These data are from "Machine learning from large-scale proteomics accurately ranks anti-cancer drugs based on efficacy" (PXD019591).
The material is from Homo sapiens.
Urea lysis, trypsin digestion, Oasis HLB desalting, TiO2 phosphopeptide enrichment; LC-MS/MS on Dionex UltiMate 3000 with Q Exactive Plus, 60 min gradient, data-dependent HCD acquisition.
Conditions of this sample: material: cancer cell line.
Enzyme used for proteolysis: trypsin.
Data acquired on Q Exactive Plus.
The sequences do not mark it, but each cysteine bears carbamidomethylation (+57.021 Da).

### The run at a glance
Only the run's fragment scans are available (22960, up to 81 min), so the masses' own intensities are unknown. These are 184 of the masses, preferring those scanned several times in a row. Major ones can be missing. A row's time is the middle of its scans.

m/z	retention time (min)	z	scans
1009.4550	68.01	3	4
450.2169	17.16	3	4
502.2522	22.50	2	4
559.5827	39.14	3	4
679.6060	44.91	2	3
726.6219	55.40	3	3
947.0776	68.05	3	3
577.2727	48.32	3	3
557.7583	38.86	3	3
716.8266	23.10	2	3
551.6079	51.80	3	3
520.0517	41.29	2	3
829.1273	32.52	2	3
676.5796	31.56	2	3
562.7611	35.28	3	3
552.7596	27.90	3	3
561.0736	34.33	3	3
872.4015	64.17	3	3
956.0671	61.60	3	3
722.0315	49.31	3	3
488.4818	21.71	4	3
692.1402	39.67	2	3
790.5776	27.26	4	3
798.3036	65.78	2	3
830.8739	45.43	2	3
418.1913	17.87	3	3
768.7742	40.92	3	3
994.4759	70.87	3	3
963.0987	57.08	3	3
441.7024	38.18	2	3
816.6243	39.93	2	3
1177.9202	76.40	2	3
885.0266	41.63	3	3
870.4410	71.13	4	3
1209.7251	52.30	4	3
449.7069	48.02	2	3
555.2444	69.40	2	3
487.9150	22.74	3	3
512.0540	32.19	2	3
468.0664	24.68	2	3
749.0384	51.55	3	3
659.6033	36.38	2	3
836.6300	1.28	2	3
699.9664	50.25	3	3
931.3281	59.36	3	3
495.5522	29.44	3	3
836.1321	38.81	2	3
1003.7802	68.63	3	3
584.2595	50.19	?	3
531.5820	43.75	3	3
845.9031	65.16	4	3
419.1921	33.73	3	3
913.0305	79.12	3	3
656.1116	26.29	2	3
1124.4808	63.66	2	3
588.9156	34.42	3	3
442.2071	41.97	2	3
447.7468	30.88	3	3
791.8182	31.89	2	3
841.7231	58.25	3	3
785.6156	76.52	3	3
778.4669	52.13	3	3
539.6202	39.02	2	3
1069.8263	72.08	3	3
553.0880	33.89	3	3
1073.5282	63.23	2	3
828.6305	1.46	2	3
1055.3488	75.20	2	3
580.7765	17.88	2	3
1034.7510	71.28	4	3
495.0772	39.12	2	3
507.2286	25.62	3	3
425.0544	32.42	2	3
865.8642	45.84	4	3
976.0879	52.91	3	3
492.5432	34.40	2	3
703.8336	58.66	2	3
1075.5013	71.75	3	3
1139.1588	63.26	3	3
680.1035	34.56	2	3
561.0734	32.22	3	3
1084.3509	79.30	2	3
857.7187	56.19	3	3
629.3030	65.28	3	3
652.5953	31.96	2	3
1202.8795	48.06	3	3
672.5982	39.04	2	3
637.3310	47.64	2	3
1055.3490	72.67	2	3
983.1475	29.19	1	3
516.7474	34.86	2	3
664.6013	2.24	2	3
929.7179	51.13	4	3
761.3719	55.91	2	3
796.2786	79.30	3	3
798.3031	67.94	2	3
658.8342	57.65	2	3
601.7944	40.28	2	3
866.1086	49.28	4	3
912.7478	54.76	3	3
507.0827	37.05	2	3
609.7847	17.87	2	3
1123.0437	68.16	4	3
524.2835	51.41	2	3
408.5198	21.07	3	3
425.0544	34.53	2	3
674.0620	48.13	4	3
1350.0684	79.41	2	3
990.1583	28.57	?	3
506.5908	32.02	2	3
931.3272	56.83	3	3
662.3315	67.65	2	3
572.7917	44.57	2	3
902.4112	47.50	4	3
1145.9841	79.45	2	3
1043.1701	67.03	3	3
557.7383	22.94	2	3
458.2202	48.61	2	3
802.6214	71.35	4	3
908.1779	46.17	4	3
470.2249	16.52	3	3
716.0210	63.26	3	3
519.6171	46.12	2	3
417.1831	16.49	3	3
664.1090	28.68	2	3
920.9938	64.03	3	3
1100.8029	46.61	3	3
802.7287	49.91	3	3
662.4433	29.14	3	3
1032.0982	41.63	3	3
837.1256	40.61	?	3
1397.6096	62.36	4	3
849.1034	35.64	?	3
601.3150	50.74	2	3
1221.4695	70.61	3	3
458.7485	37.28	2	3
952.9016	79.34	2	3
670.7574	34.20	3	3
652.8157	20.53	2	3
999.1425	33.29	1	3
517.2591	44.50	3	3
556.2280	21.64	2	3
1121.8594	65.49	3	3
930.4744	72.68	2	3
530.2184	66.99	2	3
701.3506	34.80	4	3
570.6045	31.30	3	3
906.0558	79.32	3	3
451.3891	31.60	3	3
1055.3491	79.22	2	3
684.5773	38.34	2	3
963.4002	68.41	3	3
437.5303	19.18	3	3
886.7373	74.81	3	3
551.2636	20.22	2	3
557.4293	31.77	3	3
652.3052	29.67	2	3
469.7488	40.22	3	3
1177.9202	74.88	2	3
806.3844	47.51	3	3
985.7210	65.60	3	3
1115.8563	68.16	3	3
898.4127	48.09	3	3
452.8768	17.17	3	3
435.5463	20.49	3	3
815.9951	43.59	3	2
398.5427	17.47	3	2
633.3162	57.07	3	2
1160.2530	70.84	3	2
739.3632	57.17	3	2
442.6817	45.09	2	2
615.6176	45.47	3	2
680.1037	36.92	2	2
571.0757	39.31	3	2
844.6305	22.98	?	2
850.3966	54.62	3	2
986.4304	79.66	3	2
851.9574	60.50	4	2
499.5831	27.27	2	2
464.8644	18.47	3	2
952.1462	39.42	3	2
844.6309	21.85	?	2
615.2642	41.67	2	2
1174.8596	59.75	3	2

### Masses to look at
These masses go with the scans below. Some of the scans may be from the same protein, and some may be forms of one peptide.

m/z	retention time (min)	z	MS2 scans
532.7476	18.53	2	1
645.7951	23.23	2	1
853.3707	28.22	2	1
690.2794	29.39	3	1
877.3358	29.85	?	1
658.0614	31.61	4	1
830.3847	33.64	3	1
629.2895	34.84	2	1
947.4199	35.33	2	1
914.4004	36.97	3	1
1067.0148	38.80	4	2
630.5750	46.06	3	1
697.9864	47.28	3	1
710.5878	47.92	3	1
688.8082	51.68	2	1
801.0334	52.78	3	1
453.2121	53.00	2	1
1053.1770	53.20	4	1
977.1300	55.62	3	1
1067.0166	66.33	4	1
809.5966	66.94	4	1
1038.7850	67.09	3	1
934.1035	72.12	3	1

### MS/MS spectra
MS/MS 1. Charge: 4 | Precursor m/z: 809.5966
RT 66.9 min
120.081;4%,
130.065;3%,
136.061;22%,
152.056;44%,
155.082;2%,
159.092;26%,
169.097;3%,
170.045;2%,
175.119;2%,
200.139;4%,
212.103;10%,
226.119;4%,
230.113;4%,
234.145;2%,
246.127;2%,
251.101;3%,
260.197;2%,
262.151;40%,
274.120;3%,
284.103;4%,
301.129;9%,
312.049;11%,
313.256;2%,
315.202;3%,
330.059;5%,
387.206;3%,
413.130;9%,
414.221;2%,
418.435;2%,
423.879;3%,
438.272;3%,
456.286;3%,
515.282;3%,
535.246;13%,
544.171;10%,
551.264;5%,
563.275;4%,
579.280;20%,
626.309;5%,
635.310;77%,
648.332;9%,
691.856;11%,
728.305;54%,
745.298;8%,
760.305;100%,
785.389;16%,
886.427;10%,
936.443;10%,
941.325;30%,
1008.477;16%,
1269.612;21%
Top hit: ASALLFS(ph)S(ph)DEEDQWNIPASQTHLASDSR - moderate, 80% / other - very low, 20%
Protein: WASH complex subunit 2C (WASHC2C, Q9Y4E1) (or a close relative), if the peptide is right
Assignments: 635.310 y12++ | 262.151 y2 | 159.092 imm. W | 1269.612 y12 | 785.389 y7 | 535.246 y5 | 691.856 y13++ | 886.427 y8 | 212.103 b3-H2O | 648.332 y6 | 626.309 y12-H2O++ | 551.264 y10++ | 230.113 b3 | 120.081 imm. F | 423.879 y12+++ | 438.272 b5-H2O | 456.286 b5 | 175.119 y1

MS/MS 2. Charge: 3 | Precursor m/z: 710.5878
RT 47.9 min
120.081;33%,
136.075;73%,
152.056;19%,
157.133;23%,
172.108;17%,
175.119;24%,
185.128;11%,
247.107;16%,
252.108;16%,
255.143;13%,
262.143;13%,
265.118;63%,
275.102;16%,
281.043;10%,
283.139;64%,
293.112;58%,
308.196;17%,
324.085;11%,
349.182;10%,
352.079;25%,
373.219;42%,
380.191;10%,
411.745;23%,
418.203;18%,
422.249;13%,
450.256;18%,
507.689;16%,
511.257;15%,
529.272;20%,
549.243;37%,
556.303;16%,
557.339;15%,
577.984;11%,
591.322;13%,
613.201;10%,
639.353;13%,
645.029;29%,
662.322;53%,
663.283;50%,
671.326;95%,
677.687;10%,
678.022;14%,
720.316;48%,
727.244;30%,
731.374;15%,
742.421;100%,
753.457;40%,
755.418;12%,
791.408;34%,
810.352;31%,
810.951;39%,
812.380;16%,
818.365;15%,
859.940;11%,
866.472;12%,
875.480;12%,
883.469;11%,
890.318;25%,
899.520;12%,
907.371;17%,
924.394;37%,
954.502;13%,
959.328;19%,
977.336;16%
Top hit: GGHMDDGGYSMNFNMS(ph)SSR - high, 90%
Protein: RNA-binding motif protein, X chromosome (RBMX, P38159) (or a close relative)
Assignments: 136.075 imm. Y | 663.283 y6-H3PO4 | 924.394 y8-H3PO4 | 549.243 y5-H3PO4 | 120.081 imm. F | 810.352 y7-H3PO4 | 727.244 b8 | 175.119 y1 | 959.328 b10-H2O | 418.203 y4-H3PO4 | 977.336 b10 | 252.108 b3 | 613.201 b6 | 349.182 y3

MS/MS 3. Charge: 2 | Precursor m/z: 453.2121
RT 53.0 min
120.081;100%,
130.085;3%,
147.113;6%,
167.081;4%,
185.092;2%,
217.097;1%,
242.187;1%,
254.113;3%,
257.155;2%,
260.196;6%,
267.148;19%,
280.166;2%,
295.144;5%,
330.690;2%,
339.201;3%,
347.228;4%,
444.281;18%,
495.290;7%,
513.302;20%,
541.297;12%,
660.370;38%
Top hit: FFS(ph)PSLK - very high, 99%
Protein: Uncharacterized protein KIAA0930 (KIAA0930, Q6ICG6)
Assignments: 120.081 imm. F | 660.370 y6-H3PO4 | 513.302 y5-H3PO4 | 267.148 a2 | 444.281 y4 | 147.113 y1 | 260.196 y2 | 295.144 b2 | 167.081 PS-H2O internal | 347.228 y3 | 130.085 y1-NH3 | 330.690 y6-H3PO4++ | 257.155 y5-H3PO4++ | 185.092 PS internal | 242.187 y2-H2O

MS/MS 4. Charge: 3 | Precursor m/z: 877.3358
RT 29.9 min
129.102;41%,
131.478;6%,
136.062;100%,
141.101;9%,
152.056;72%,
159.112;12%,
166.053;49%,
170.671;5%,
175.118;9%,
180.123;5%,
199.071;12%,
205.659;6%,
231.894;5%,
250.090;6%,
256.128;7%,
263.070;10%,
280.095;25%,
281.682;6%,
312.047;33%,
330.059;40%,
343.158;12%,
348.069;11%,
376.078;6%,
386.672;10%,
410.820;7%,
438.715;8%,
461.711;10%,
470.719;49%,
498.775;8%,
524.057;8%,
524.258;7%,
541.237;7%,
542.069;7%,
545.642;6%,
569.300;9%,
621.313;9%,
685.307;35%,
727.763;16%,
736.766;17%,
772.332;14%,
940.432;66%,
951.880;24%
Top hit: VSTGDTS(ph)PCGTEEDSSPASPM(ox)HER - very low, 35% / VS(ph)TGDTSPCGTEEDSSPASPM(ox)HER - very low, 10% / VSTGDT(ph)SPCGTEEDSSPASPM(ox)HER - very low, 5% / other - low, 50%
Protein: Uncharacterized protein KIAA0930 (KIAA0930, Q6ICG6), if the peptide is right
Assignments for the first candidate: 940.432 y8 | 470.719 y8++ | 685.307 y5 | 951.880 y17++ | 772.332 y6 | 343.158 y5++ | 159.112 a2 | 386.672 y6++ | 461.711 y8-H2O++ | 621.313 y5-CH4SO | 175.118 y1 | 438.715 y8-CH4SO++ | 256.128 SPA internal | 524.258 y4-CH4SO

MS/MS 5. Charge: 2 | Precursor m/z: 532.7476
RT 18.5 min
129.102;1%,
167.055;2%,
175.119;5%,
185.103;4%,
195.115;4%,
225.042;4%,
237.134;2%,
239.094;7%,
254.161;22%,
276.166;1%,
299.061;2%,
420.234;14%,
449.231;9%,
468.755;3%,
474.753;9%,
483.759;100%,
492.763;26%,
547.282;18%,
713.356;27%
Top hit: PRPS(ph)PSSTR - very high, 99%
Protein: Rho guanine nucleotide exchange factor 1 (ARHGEF1, Q92888)
Assignments: 483.759 p-H3PO4++ | 713.356 y7-H3PO4 | 254.161 b2 | 547.282 y5 | 420.234 b4-H3PO4 | 175.119 y1 | 237.134 b2-NH3 | 276.166 y2

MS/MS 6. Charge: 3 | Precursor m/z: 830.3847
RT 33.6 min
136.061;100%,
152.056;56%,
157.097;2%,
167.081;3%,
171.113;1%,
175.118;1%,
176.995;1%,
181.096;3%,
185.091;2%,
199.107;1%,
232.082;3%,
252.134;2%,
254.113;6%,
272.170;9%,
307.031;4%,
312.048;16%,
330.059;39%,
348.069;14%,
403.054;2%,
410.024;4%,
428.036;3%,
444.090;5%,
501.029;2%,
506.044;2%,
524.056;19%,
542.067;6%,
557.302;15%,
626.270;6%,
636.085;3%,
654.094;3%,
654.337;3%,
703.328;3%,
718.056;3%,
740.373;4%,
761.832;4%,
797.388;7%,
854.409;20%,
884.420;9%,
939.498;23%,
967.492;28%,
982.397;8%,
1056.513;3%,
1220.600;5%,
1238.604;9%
Top hit: ASPRPSSGNIPSSPTASGGGS(ph)PTSPR - high, 85% / other - very low, 15%
Protein: Bridging integrator 2 (BIN2, Q9UBW5)
Assignments: 967.492 b10 | 939.498 a10 | 854.409 b9 | 557.302 y5 | 884.420 y10-H3PO4 | 272.170 y2 | 1238.604 b13 | 982.397 y10 | 797.388 y9-H3PO4 | 626.270 y13++ | 1220.600 b13-H2O | 740.373 b8 | 761.832 y16++ | 1056.513 y12-H3PO4 | 175.118 y1

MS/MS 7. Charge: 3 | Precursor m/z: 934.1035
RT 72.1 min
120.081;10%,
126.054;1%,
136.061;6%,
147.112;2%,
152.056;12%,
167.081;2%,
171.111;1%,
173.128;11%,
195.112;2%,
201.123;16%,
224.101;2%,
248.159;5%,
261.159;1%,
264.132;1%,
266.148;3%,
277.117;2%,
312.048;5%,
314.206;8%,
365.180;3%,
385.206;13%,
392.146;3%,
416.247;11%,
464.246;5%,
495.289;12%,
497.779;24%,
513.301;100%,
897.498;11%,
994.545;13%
Top hit: SLLFEDDVDSGGSLFGS(ph)PPTSVPPATK - low, 60% / SLLFEDDVDSGGS(ph)LFGSPPTSVPPATK - very low, 15% / SLLFEDDVDS(ph)GGSLFGSPPTSVPPATK - very low, 10%
Protein: WASH complex subunit 2C (WASHC2C, Q9Y4E1) (or a close relative)
Assignments for the first candidate: 513.301 y5 | 497.779 y10++ | 201.123 b2 | 385.206 PTSV internal | 994.545 y10 | 495.289 y5-H2O | 173.128 a2 | 416.247 y4 | 897.498 y9 | 120.081 imm. F | 314.206 b3 | 248.159 y2 | 266.148 PPA internal | 277.117 FE internal | 195.112 PP internal | 147.112 y1 | 261.159 LF internal

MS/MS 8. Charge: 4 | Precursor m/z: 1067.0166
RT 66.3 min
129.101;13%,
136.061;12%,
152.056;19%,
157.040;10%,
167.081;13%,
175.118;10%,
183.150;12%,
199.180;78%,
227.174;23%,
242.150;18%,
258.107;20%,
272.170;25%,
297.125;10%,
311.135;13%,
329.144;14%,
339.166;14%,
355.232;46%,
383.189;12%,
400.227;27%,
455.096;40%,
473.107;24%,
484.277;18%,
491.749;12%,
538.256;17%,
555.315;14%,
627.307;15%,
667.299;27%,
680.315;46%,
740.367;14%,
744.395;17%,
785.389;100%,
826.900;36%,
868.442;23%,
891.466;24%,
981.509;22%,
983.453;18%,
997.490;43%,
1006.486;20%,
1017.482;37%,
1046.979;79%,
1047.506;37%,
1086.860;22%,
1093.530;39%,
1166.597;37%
Top hit: ILQEAQNLMALTNVDT(ph)PLKGGLNT(ph)PLHESDFSGVTPQR - low, 60% / ILQEAQNLMALT(ph)NVDTPLKGGLNT(ph)PLHESDFSGVTPQR - very low, 30%
Protein: Cell division cycle 5-like protein (CDC5L, Q99459)
Assignments for the first candidate: 785.389 y14++ | 199.180 a2 | 355.232 b3 | 680.315 y12++ | 997.490 y19-H3PO4++ | 1093.530 y10 | 1166.597 y22-H3PO4++ | 826.900 y15-H3PO4++ | 400.227 y3 | 891.466 y8 | 227.174 b2 | 1006.486 y9 | 258.107 QE internal | 484.277 b4 | 242.150 LQ internal | 744.395 y7 | 538.256 y10-H2O++ | 555.315 b5 | 329.144 QEA internal | 311.135 QEA-H2O internal | 175.118 y1

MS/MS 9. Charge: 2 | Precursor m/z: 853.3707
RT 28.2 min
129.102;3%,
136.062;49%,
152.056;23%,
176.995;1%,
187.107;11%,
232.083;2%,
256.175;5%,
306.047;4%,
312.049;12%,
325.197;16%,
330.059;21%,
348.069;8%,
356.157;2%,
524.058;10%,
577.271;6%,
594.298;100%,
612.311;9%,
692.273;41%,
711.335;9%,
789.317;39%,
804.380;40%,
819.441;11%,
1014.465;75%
Top hit: RVS(ph)GPDPKPGSNCSPA - high, 90%
Protein: Ubiquitin-like modifier-activating enzyme 1 (UBA1, P22314)
Assignments: 594.298 b6-H3PO4 | 1014.465 b9 | 692.273 b6 | 804.380 p-H3PO4++ | 325.197 b3-H3PO4 | 819.441 b8-H3PO4 | 187.107 y2 | 711.335 b14-H3PO4++ | 256.175 b2 | 356.157 PGSN internal

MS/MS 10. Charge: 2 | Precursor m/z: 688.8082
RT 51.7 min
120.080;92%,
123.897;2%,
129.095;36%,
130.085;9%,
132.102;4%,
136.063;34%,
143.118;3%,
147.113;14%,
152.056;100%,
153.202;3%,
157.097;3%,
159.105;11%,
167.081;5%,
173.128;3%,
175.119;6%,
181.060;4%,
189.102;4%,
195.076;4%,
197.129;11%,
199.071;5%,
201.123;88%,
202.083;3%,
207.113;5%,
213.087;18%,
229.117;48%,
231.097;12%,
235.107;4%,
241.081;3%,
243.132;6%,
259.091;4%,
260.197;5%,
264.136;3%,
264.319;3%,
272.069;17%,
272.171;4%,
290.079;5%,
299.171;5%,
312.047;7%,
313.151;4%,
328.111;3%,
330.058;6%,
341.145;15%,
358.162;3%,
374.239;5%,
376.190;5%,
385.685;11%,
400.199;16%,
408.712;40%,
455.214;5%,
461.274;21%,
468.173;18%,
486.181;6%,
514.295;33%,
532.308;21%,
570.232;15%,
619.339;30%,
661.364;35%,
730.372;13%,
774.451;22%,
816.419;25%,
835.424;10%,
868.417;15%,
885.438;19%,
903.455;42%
Top hit: DLFSS(ph)QSASNLK - high, 95% / DLFS(ph)SQSASNLK - very low, 5%
Protein: WASH complex subunit 2C (WASHC2C, Q9Y4E1)
Assignments for the first candidate: 120.080 imm. F | 201.123 a2 | 229.117 b2 | 903.455 y9-H3PO4 | 408.712 y8-H3PO4++ | 514.295 y5-H2O | 619.339 y6 | 816.419 y8-H3PO4 | 461.274 y4 | 532.308 y5 | 147.113 y1 | 730.372 y7-NH3 | 130.085 y1-NH3 | 207.113 FS-CO internal | 260.197 y2 | 376.190 b3 | 374.239 y3 | 235.107 FS internal | 202.083 SN internal

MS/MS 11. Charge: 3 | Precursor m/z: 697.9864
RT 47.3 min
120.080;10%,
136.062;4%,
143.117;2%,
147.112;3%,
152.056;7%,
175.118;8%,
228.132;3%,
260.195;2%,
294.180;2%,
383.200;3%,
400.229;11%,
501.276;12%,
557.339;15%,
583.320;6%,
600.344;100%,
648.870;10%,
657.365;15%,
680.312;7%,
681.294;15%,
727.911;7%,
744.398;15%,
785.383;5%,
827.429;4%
Top hit: GGLNT(ph)PLHESDFSGVTPQR - very high, 99%
Protein: Cell division cycle 5-like protein (CDC5L, Q99459)
Assignments: 600.344 y5 | 744.398 y7 | 657.365 y6 | 501.276 y4 | 400.229 y3 | 120.080 imm. F | 175.118 y1 | 680.312 y12++ | 583.320 y5-NH3 | 785.383 y14++ | 228.132 b3 | 383.200 y3-NH3

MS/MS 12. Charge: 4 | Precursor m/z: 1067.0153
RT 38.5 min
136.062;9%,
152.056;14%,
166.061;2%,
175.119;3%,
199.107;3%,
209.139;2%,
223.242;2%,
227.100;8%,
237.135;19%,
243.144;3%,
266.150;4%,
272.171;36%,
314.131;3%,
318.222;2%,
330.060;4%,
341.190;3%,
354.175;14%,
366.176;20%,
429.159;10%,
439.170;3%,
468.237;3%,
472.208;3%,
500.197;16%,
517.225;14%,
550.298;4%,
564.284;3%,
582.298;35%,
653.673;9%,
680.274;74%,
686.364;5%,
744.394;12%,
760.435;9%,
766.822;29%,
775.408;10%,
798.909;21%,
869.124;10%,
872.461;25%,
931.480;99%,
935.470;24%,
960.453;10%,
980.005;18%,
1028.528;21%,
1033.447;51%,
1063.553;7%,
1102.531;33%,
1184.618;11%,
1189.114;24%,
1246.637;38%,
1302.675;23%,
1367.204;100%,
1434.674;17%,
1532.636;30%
Top hit: VHEPPREDAAPTKPAPPAPPPPQNLQPESDAPQQPGSS(ph)PR - high, 90%
Protein: Nuclear receptor corepressor 2 (NCOR2, Q9Y618)
Assignments: 1367.204 b26++ | 931.480 b18++ | 680.274 y6 | 1033.447 y9 | 1246.637 b24++ | 272.171 y2 | 582.298 y6-H3PO4 | 1102.531 b10 | 1532.636 y14 | 766.822 y14++ | 935.470 y9-H3PO4 | 798.909 b15++ | 1028.528 b20++ | 366.176 b3 | 237.135 b2 | 980.005 b19++ | 500.197 PESDA internal | 517.225 y9++ | 354.175 PQQ internal | 960.453 b8 | 869.124 b25+++ | 429.159 PESD internal | 653.673 b19+++ | 227.100 EP internal | 266.150 PAP internal | 550.298 PPQNL internal | 175.119 y1 | 468.237 y9-H3PO4++ | 199.107 PT internal | 341.190 y3-H3PO4 | 439.170 y3 | 209.139 a2

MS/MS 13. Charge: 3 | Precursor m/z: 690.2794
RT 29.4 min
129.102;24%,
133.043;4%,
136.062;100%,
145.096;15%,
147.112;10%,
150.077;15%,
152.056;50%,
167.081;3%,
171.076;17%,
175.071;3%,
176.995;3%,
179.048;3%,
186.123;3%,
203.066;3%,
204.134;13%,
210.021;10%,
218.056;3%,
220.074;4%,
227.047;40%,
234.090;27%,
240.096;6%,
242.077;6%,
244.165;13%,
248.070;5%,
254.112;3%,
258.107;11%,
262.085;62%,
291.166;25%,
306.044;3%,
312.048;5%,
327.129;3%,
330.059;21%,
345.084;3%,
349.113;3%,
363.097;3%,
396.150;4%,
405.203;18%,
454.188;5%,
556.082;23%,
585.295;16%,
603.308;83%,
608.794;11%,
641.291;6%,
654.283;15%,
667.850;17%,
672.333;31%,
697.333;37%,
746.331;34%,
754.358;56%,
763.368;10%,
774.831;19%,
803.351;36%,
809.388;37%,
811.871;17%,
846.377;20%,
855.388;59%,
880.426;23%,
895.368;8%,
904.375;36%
Top hit: TCSDGGPSSELAHS(ph)PTNSGK - very high, 99%
Protein: Inactive tyrosine-protein kinase PRAG1 (PRAG1, Q86YV5)
Assignments: 603.308 y6 | 262.085 b2 | 855.388 y18-H3PO4++ | 754.358 y16-H3PO4++ | 809.388 y8-H3PO4 | 697.333 y14-H3PO4++ | 803.351 y16++ | 904.375 y18++ | 746.331 y14++ | 672.333 y7-H3PO4 | 234.090 a2 | 291.166 y3 | 129.102 y1-H2O | 880.426 y9-H3PO4 | 774.831 y15++ | 811.871 y17-H3PO4++ | 585.295 y6-H2O | 654.283 y12++ | 204.134 y2 | 147.112 y1 | 895.368 y18-H2O++ | 454.188 y8++ | 248.070 CS internal | 133.043 imm. C(cam) | 220.074 CS-CO internal | 363.097 CSD internal | 203.066 SD internal | 349.113 b3 | 345.084 CSD-H2O internal | 327.129 DGGP internal | 186.123 y2-H2O | 175.071 SS internal

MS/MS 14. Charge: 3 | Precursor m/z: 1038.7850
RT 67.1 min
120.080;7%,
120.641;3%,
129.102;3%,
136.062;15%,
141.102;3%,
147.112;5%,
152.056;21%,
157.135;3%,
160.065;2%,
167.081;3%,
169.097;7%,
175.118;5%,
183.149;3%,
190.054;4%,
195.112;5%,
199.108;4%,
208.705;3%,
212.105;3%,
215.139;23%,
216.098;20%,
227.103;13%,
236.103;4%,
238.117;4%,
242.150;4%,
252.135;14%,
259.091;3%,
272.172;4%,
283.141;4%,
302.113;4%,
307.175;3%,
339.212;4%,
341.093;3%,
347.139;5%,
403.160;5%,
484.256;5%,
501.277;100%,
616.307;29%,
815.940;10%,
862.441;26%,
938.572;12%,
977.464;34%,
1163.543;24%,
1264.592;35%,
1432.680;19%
Top hit: SQMST(ph)PTLEEEPASNPATWDFVDPTQR - low, 45% / SQMS(ph)TPTLEEEPASNPATWDFVDPTQR - very low, 25% / SQMSTPTLEEEPAS(ph)NPATWDFVDPTQR - very low, 15% / SQMSTPT(ph)LEEEPASNPATWDFVDPTQR - very low, 5%
Protein: Mediator of RNA polymerase II transcription subunit 13-like (MED13L, Q71F56)
Assignments for the first candidate: 501.277 y4 | 1264.592 y10 | 977.464 y8 | 616.307 y5 | 862.441 y7 | 1163.543 y9 | 215.139 TL internal | 216.098 b2 | 1432.680 y12 | 227.103 EP internal | 120.080 imm. F | 169.097 PA internal | 347.139 b3 | 484.256 y4-NH3 | 403.160 TWD internal | 175.118 y1 | 302.113 WD internal | 199.108 PT internal | 283.141 NPA internal | 212.105 NP internal | 259.091 EE internal | 141.102 PA-CO internal

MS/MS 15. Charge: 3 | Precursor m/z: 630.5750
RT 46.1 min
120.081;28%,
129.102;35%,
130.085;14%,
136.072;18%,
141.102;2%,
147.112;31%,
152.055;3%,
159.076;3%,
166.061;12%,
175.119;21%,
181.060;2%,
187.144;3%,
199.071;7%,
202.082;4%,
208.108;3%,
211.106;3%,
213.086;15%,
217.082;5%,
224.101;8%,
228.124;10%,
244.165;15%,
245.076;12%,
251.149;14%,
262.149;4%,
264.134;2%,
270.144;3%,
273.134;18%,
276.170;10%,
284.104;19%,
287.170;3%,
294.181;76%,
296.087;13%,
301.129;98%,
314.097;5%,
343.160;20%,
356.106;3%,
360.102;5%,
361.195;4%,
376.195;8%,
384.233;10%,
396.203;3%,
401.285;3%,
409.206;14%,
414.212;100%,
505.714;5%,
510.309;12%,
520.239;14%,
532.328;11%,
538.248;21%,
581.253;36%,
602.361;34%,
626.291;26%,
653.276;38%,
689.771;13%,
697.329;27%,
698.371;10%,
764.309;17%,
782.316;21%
Top hit: YHLPDAES(ph)DEDEDFK - very high, 99%
Protein: Septin-2 (SEPTIN2, Q15019)
Assignments: 414.212 b3 | 301.129 b2 | 294.181 y2 | 653.276 y5 | 129.102 y1-H2O | 147.112 y1 | 120.081 imm. F | 697.329 b6 | 626.291 b5 | 538.248 y4 | 782.316 y6 | 273.134 a2 | 764.309 y6-H2O | 213.086 PD internal | 409.206 y3 | 520.239 y4-H2O | 130.085 y1-NH3 | 251.149 HL internal | 689.771 y12-H3PO4++ | 245.076 DE internal | 276.170 y2-H2O | 217.082 DE-CO internal | 360.102 DED internal | 505.714 b9-H3PO4++ | 396.203 b3-H2O

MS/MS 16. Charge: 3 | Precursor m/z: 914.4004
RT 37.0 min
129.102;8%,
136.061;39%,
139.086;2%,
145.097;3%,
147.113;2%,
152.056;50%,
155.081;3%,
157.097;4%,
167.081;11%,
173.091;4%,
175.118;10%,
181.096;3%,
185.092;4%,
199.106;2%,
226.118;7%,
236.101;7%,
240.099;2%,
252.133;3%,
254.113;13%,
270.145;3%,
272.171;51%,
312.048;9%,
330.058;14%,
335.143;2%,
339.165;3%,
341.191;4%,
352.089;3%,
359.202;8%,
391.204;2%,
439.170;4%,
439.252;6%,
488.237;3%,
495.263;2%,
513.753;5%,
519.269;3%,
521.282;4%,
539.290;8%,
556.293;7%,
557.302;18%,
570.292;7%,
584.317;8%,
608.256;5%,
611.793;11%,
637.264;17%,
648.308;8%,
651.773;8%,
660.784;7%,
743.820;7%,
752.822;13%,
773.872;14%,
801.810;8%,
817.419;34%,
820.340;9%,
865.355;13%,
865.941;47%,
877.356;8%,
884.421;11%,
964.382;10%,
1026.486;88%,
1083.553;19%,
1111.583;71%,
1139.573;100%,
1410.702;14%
Top hit: ATASPRPSSGNIPSSPTASGGGS(ph)PTS(ph)PR - low, 60% / ATASPRPSSGNIPSSPTAS(ph)GGGS(ph)PTSPR - very low, 10% / ATASPRPSSGNIPSSPT(ph)ASGGGS(ph)PTSPR - very low, 5% / ATASPRPSSGNIPSSPTASGGGS(ph)PT(ph)SPR - very low, 5% / other - very low, 20%
Protein: Bridging integrator 2 (BIN2, Q9UBW5)
Assignments for the first candidate: 1139.573 b12 | 1026.486 b11 | 1111.583 a12 | 272.171 y2 | 637.264 y5 | 1410.702 b15 | 752.822 y16-H3PO4++ | 167.081 SP-H2O internal | 964.382 y10-H3PO4 | 175.118 y1 | 820.340 y8-H3PO4 | 539.290 y5-H3PO4 | 801.810 y16++ | 584.317 b6 | 877.356 y9-H3PO4 | 570.292 b12++ | 226.118 b3-H2O | 660.784 y14-H3PO4++ | 513.753 b11++ | 173.091 b2 | 185.092 SP internal | 341.191 b7++ | 157.097 SP-CO internal | 439.170 y3 | 155.081 b2-H2O | 252.133 PTA-H2O internal | 270.145 PTA internal | 181.096 PT-H2O internal | 145.097 a2 | 199.106 PT internal

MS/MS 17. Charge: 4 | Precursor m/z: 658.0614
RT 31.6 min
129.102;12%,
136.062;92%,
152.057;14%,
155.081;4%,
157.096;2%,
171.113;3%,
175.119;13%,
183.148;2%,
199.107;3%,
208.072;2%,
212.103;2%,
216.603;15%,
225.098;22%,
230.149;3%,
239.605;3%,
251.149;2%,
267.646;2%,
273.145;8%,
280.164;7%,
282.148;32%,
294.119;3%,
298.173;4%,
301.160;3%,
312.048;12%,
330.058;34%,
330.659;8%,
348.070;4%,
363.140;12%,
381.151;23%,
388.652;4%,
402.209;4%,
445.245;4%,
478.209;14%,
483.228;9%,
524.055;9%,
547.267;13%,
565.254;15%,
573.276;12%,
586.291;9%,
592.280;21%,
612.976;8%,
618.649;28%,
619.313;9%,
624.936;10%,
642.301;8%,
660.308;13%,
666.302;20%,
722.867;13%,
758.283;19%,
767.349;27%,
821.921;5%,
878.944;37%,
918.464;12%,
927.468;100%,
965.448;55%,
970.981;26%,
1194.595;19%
Top hit: HSSS(ph)PLSPGGPTHLTKPTTTSSSER - moderate, 75% / HSS(ph)SPLSPGGPTHLTKPTTTSSSER - very low, 25%
Protein: Nuclear receptor corepressor 2 (NCOR2, Q9Y618)
Assignments for the first candidate: 927.468 y18++ | 965.448 y9 | 878.944 y17++ | 618.649 y18+++ | 767.349 y7 | 970.981 y19++ | 381.151 b4-H3PO4 | 225.098 b2 | 666.302 y6 | 1194.595 y11 | 758.283 b7-H2O | 565.254 y5 | 478.209 b5-H3PO4 | 175.119 y1 | 722.867 y13++ | 547.267 y10++ | 918.464 y18-H2O++ | 483.228 y9++ | 586.291 y17+++ | 280.164 PLS-H2O internal | 821.921 y15++ | 388.652 b7++ | 298.173 PLS internal | 155.081 PG internal | 294.119 b3-H2O | 239.605 b5-H3PO4++ | 199.107 PT internal | 171.113 PT-CO internal | 230.149 TK internal | 212.103 PGG internal | 251.149 HL internal

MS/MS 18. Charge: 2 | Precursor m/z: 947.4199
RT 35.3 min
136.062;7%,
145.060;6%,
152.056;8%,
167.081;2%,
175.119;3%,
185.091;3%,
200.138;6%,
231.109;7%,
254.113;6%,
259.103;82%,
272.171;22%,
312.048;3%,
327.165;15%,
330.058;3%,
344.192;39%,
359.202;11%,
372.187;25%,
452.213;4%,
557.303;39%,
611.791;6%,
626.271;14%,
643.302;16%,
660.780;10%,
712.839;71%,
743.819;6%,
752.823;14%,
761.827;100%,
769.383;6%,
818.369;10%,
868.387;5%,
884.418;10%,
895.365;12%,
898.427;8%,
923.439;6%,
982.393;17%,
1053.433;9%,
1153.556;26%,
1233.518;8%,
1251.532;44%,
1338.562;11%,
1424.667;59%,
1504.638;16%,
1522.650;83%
Relative to scan 6, this peptide measures about 595.31 Da lighter. Recurring here: scan 6's y1, y2, y5, y10, y13++ and y16++. Moved by the same mass: that scan's b9 to 259.103 (b3 here), b10 to 372.187 (b4 here), b13 to 643.302 (b7 here).
Top hit: SGNIPSSPTASGGGS(ph)PTSPR - very high, 99%
Protein: Bridging integrator 2 (BIN2, Q9UBW5)
Assignments: 761.827 y16++ | 1522.650 y16 | 259.103 b3 | 712.839 y16-H3PO4++ | 1424.667 y16-H3PO4 | 1251.532 y13 | 344.192 a4 | 557.303 y5 | 1153.556 y13-H3PO4 | 372.187 b4 | 272.171 y2 | 982.393 y10 | 1504.638 y16-H2O | 643.302 b7 | 752.823 y16-H2O++ | 626.271 y13++ | 895.365 y9 | 1338.562 y14 | 359.202 y3 | 660.780 y14-H2O++ | 884.418 y10-H3PO4 | 818.369 y17++ | 1053.433 y11 | 1233.518 y13-H2O | 898.427 p-H3PO4++ | 231.109 a3 | 145.060 b2 | 769.383 y17-H3PO4++ | 452.213 b5-NH3 | 175.119 y1 | 185.091 PS internal | 167.081 PS-H2O internal

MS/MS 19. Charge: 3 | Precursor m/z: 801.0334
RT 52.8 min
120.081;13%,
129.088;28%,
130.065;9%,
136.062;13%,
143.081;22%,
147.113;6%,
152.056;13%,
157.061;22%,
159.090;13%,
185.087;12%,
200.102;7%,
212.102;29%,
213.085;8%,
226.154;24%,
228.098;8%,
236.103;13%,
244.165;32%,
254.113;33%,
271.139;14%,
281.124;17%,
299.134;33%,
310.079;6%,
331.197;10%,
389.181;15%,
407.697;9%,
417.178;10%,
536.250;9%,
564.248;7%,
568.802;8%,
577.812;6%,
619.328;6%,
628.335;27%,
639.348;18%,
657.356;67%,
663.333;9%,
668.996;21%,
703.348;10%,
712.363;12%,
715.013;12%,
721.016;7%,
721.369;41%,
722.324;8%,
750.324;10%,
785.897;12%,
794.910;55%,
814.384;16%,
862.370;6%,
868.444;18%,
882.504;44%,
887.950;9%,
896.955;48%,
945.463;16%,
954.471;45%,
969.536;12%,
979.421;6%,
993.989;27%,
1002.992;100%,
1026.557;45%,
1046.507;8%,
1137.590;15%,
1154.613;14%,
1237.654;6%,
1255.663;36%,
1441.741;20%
Top hit: AAS(ph)SPDGFFWTQGSPKPGTASPK - high, 95%
Protein: Inactive tyrosine-protein kinase PRAG1 (PRAG1, Q86YV5)
Assignments: 1002.992 y19++ | 657.356 y7 | 794.910 y15++ | 896.955 y17++ | 954.471 y18++ | 1026.557 y11 | 882.504 y9 | 721.369 y14++ | 1255.663 y13 | 299.134 b4-H3PO4 | 244.165 y2 | 212.102 b3-H3PO4 | 628.335 y13++ | 993.989 y19-H2O++ | 226.154 y2-H2O | 143.081 b2 | 1441.741 y14 | 639.348 y7-H2O | 868.444 y16++ | 945.463 y18-H2O++ | 1137.590 y12-NH3 | 1154.613 y12 | 159.090 imm. W | 120.081 imm. F | 785.897 y15-H2O++ | 969.536 y10 | 712.363 y14-H2O++ | 417.178 PDGF internal | 331.197 y3 | 750.324 PDGFFW internal | 887.950 y17-H2O++ | 568.802 y12-H2O++ | 1046.507 y20++ | 213.085 PD internal | 564.248 PDGFF internal | 577.812 y12++ | 1237.654 y13-H2O | 619.328 y13-H2O++ | 147.113 y1 | 862.370 b9-H3PO4 | 310.079 b3

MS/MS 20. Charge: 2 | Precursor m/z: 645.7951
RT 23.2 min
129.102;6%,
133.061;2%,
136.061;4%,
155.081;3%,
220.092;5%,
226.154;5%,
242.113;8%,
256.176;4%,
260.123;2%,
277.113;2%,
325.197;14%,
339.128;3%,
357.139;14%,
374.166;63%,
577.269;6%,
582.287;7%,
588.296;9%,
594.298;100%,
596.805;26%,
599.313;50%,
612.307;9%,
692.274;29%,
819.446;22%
Top hit: RVS(ph)GPDPKPGSN - very high, 99%
Protein: Ubiquitin-like modifier-activating enzyme 1 (UBA1, P22314)
Assignments: 594.298 b6-H3PO4 | 374.166 y4 | 599.313 y6 | 692.274 b6 | 596.805 p-H3PO4++ | 819.446 b8-H3PO4 | 357.139 y4-NH3 | 325.197 b3-H3PO4 | 242.113 PGS internal | 582.287 y6-NH3 | 226.154 PK internal | 220.092 y2 | 256.176 b2 | 155.081 GP internal | 277.113 y3 | 133.061 y1

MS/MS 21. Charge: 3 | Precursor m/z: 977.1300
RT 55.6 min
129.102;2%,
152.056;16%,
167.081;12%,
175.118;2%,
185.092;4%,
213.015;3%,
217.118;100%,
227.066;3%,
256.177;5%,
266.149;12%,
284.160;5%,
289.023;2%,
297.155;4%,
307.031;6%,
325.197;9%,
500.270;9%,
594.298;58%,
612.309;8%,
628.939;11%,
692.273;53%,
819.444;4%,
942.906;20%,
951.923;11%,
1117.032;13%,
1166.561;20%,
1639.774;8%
Top hit: RVS(ph)GPDPKPGSNCSPAQSVLSEVPSVPT - high, 85% / other - very low, 15%
Protein: Ubiquitin-like modifier-activating enzyme 1 (UBA1, P22314)
Assignments: 217.118 y2 | 594.298 b6-H3PO4 | 692.273 b6 | 942.906 b18-H2O++ | 1166.561 b23-H3PO4++ | 1117.032 b22-H3PO4++ | 266.149 VPS-H2O internal | 167.081 SP-H2O internal | 500.270 y5 | 325.197 b3-H3PO4 | 256.177 b2 | 284.160 VPS internal | 185.092 SP internal | 819.444 b8-H3PO4 | 297.155 PAQ internal

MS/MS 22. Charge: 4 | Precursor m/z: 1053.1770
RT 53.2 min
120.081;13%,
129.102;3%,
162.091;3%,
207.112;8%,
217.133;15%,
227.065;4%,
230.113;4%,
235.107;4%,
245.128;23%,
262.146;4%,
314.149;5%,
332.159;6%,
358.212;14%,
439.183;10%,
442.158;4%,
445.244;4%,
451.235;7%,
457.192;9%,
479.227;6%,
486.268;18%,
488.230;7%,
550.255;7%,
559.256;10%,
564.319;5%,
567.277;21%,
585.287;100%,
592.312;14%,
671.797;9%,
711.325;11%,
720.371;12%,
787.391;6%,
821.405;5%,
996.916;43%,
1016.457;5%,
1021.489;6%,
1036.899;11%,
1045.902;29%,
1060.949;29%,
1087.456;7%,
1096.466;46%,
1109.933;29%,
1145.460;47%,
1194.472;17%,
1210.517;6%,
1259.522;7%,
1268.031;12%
Top hit: FSPFLQTAEDNTQDEVAGAPADHHGPS(ph)DEEQGS(ph)PPEDK - high, 90%
Protein: Ras-responsive element-binding protein 1 (RREB1, Q92766)
Assignments: 585.287 y5 | 1145.460 y22-H3PO4++ | 1045.902 y19-H3PO4++ | 1109.933 y21-H3PO4++ | 245.128 PF internal | 567.277 y5-H2O | 486.268 PFLQ internal | 217.133 PF-CO internal | 358.212 PFL internal | 592.312 b5 | 120.081 imm. F | 720.371 b6 | 711.325 y7-H3PO4 | 439.183 PPED internal | 207.112 a2 | 488.230 y4 | 1259.522 y24-H3PO4++ | 451.235 a4 | 332.159 b3 | 1021.489 b9 | 479.227 b4 | 821.405 b7 | 314.149 b3-H2O | 564.319 a5 | 445.244 SPFL internal | 235.107 b2 | 230.113 QT internal | 129.102 y1-H2O

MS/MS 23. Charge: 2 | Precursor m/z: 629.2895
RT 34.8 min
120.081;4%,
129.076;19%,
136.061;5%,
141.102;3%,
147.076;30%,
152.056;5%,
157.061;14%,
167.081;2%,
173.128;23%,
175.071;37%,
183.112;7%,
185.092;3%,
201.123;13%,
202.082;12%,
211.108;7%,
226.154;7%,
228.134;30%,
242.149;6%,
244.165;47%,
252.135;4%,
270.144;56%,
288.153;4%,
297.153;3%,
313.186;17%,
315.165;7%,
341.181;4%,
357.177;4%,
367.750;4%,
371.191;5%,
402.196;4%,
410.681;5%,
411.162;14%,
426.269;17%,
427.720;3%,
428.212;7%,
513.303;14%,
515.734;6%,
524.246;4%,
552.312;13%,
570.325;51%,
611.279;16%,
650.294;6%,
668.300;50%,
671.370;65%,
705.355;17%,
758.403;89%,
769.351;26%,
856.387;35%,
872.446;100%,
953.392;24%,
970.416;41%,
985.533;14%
Top hit: SSLNSTGSLS(ph)PK - very high, 99%
Protein: Epidermal growth factor receptor substrate 15-like 1 (EPS15L1, Q9UBC2)
Assignments: 872.446 y9-H3PO4 | 758.403 y8-H3PO4 | 671.370 y7-H3PO4 | 270.144 b3-H2O | 570.325 y6-H3PO4 | 668.300 y6 | 244.165 y2 | 970.416 y9 | 175.071 b2 | 856.387 y8 | 147.076 a2 | 228.134 LN internal | 769.351 y7 | 953.392 y9-NH3 | 173.128 SL-CO internal | 313.186 y3-H3PO4 | 426.269 y4-H3PO4 | 611.279 y5 | 985.533 y10-H3PO4 | 157.061 b2-H2O | 411.162 y3 | 513.303 y5-H3PO4 | 201.123 SL internal | 202.082 NS internal | 315.165 SLN internal | 183.112 SL-H2O internal | 226.154 y2-H2O | 650.294 y6-H2O | 524.246 y4 | 402.196 b4 | 288.153 b3 | 297.153 SLN-H2O internal

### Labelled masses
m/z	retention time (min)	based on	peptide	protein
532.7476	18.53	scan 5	PRPS(ph)PSSTR	ARHGEF1
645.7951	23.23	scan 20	RVS(ph)GPDPKPGSN	UBA1
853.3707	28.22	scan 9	RVS(ph)GPDPKPGSNCSPA	UBA1
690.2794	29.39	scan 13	TCSDGGPSSELAHS(ph)PTNSGK	PRAG1
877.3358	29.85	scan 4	VSTGDTS(ph)PCGTEEDSSPASPM(ox)HER (only a guess)	KIAA0930, if the peptide is right
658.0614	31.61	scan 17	HSSS(ph)PLSPGGPTHLTKPTTTSSSER (site uncertain)	NCOR2
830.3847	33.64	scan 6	ASPRPSSGNIPSSPTASGGGS(ph)PTSPR	BIN2
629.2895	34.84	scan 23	SSLNSTGSLS(ph)PK	EPS15L1
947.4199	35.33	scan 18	SGNIPSSPTASGGGS(ph)PTSPR	BIN2
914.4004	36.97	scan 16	ATASPRPSSGNIPSSPTASGGGS(ph)PTS(ph)PR (site uncertain)	BIN2
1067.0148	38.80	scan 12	VHEPPREDAAPTKPAPPAPPPPQNLQPESDAPQQPGSS(ph)PR	NCOR2
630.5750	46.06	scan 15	YHLPDAES(ph)DEDEDFK	SEPTIN2
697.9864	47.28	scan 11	GGLNT(ph)PLHESDFSGVTPQR	CDC5L
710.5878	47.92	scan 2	GGHMDDGGYSMNFNMS(ph)SSR	RBMX (or a close relative)
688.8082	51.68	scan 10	DLFSS(ph)QSASNLK (site uncertain)	WASHC2C
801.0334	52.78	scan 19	AAS(ph)SPDGFFWTQGSPKPGTASPK	PRAG1
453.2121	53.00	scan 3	FFS(ph)PSLK	KIAA0930
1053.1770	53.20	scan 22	FSPFLQTAEDNTQDEVAGAPADHHGPS(ph)DEEQGS(ph)PPEDK	RREB1
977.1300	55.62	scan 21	RVS(ph)GPDPKPGSNCSPAQSVLSEVPSVPT	UBA1
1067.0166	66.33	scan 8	ILQEAQNLMALTNVDT(ph)PLKGGLNT(ph)PLHESDFSGVTPQR (site uncertain)	CDC5L
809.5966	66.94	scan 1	ASALLFS(ph)S(ph)DEEDQWNIPASQTHLASDSR (uncertain)	WASHC2C (or a close relative), if the peptide is right
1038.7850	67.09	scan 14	SQMST(ph)PTLEEEPASNPATWDFVDPTQR (site uncertain)	MED13L
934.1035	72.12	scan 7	SLLFEDDVDSGGSLFGS(ph)PPTSVPPATK (site uncertain)	WASHC2C (or a close relative)

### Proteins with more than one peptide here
- Scans 6, 16 and 18: 3 peptides of Bridging integrator 2 (BIN2, Q9UBW5). These scans cover residues 422-449 of its 565 residues.
- Scans 7 and 10: 2 peptides of WASH complex subunit 2C (WASHC2C, Q9Y4E1). These scans cover residues 546-557 and 688-714 of its 1341 residues. 1 of the peptides could also come from a close relative. Scan 1 may belong here too.
- Scans 8 and 11: 2 peptides of Cell division cycle 5-like protein (CDC5L, Q99459). These scans cover residues 362-399 of its 802 residues.
- Scans 9, 20 and 21: 3 peptides of Ubiquitin-like modifier-activating enzyme 1 (UBA1, P22314). These scans cover residues 11-38 of its 1058 residues.
- Scans 12 and 17: 2 peptides of Nuclear receptor corepressor 2 (NCOR2, Q9Y618). These scans cover residues 981-1020 and 1772-1796 of its 2514 residues.
- Scans 13 and 19: 2 peptides of Inactive tyrosine-protein kinase PRAG1 (PRAG1, Q86YV5). These scans cover residues 769-788 and 824-846 of its 1406 residues.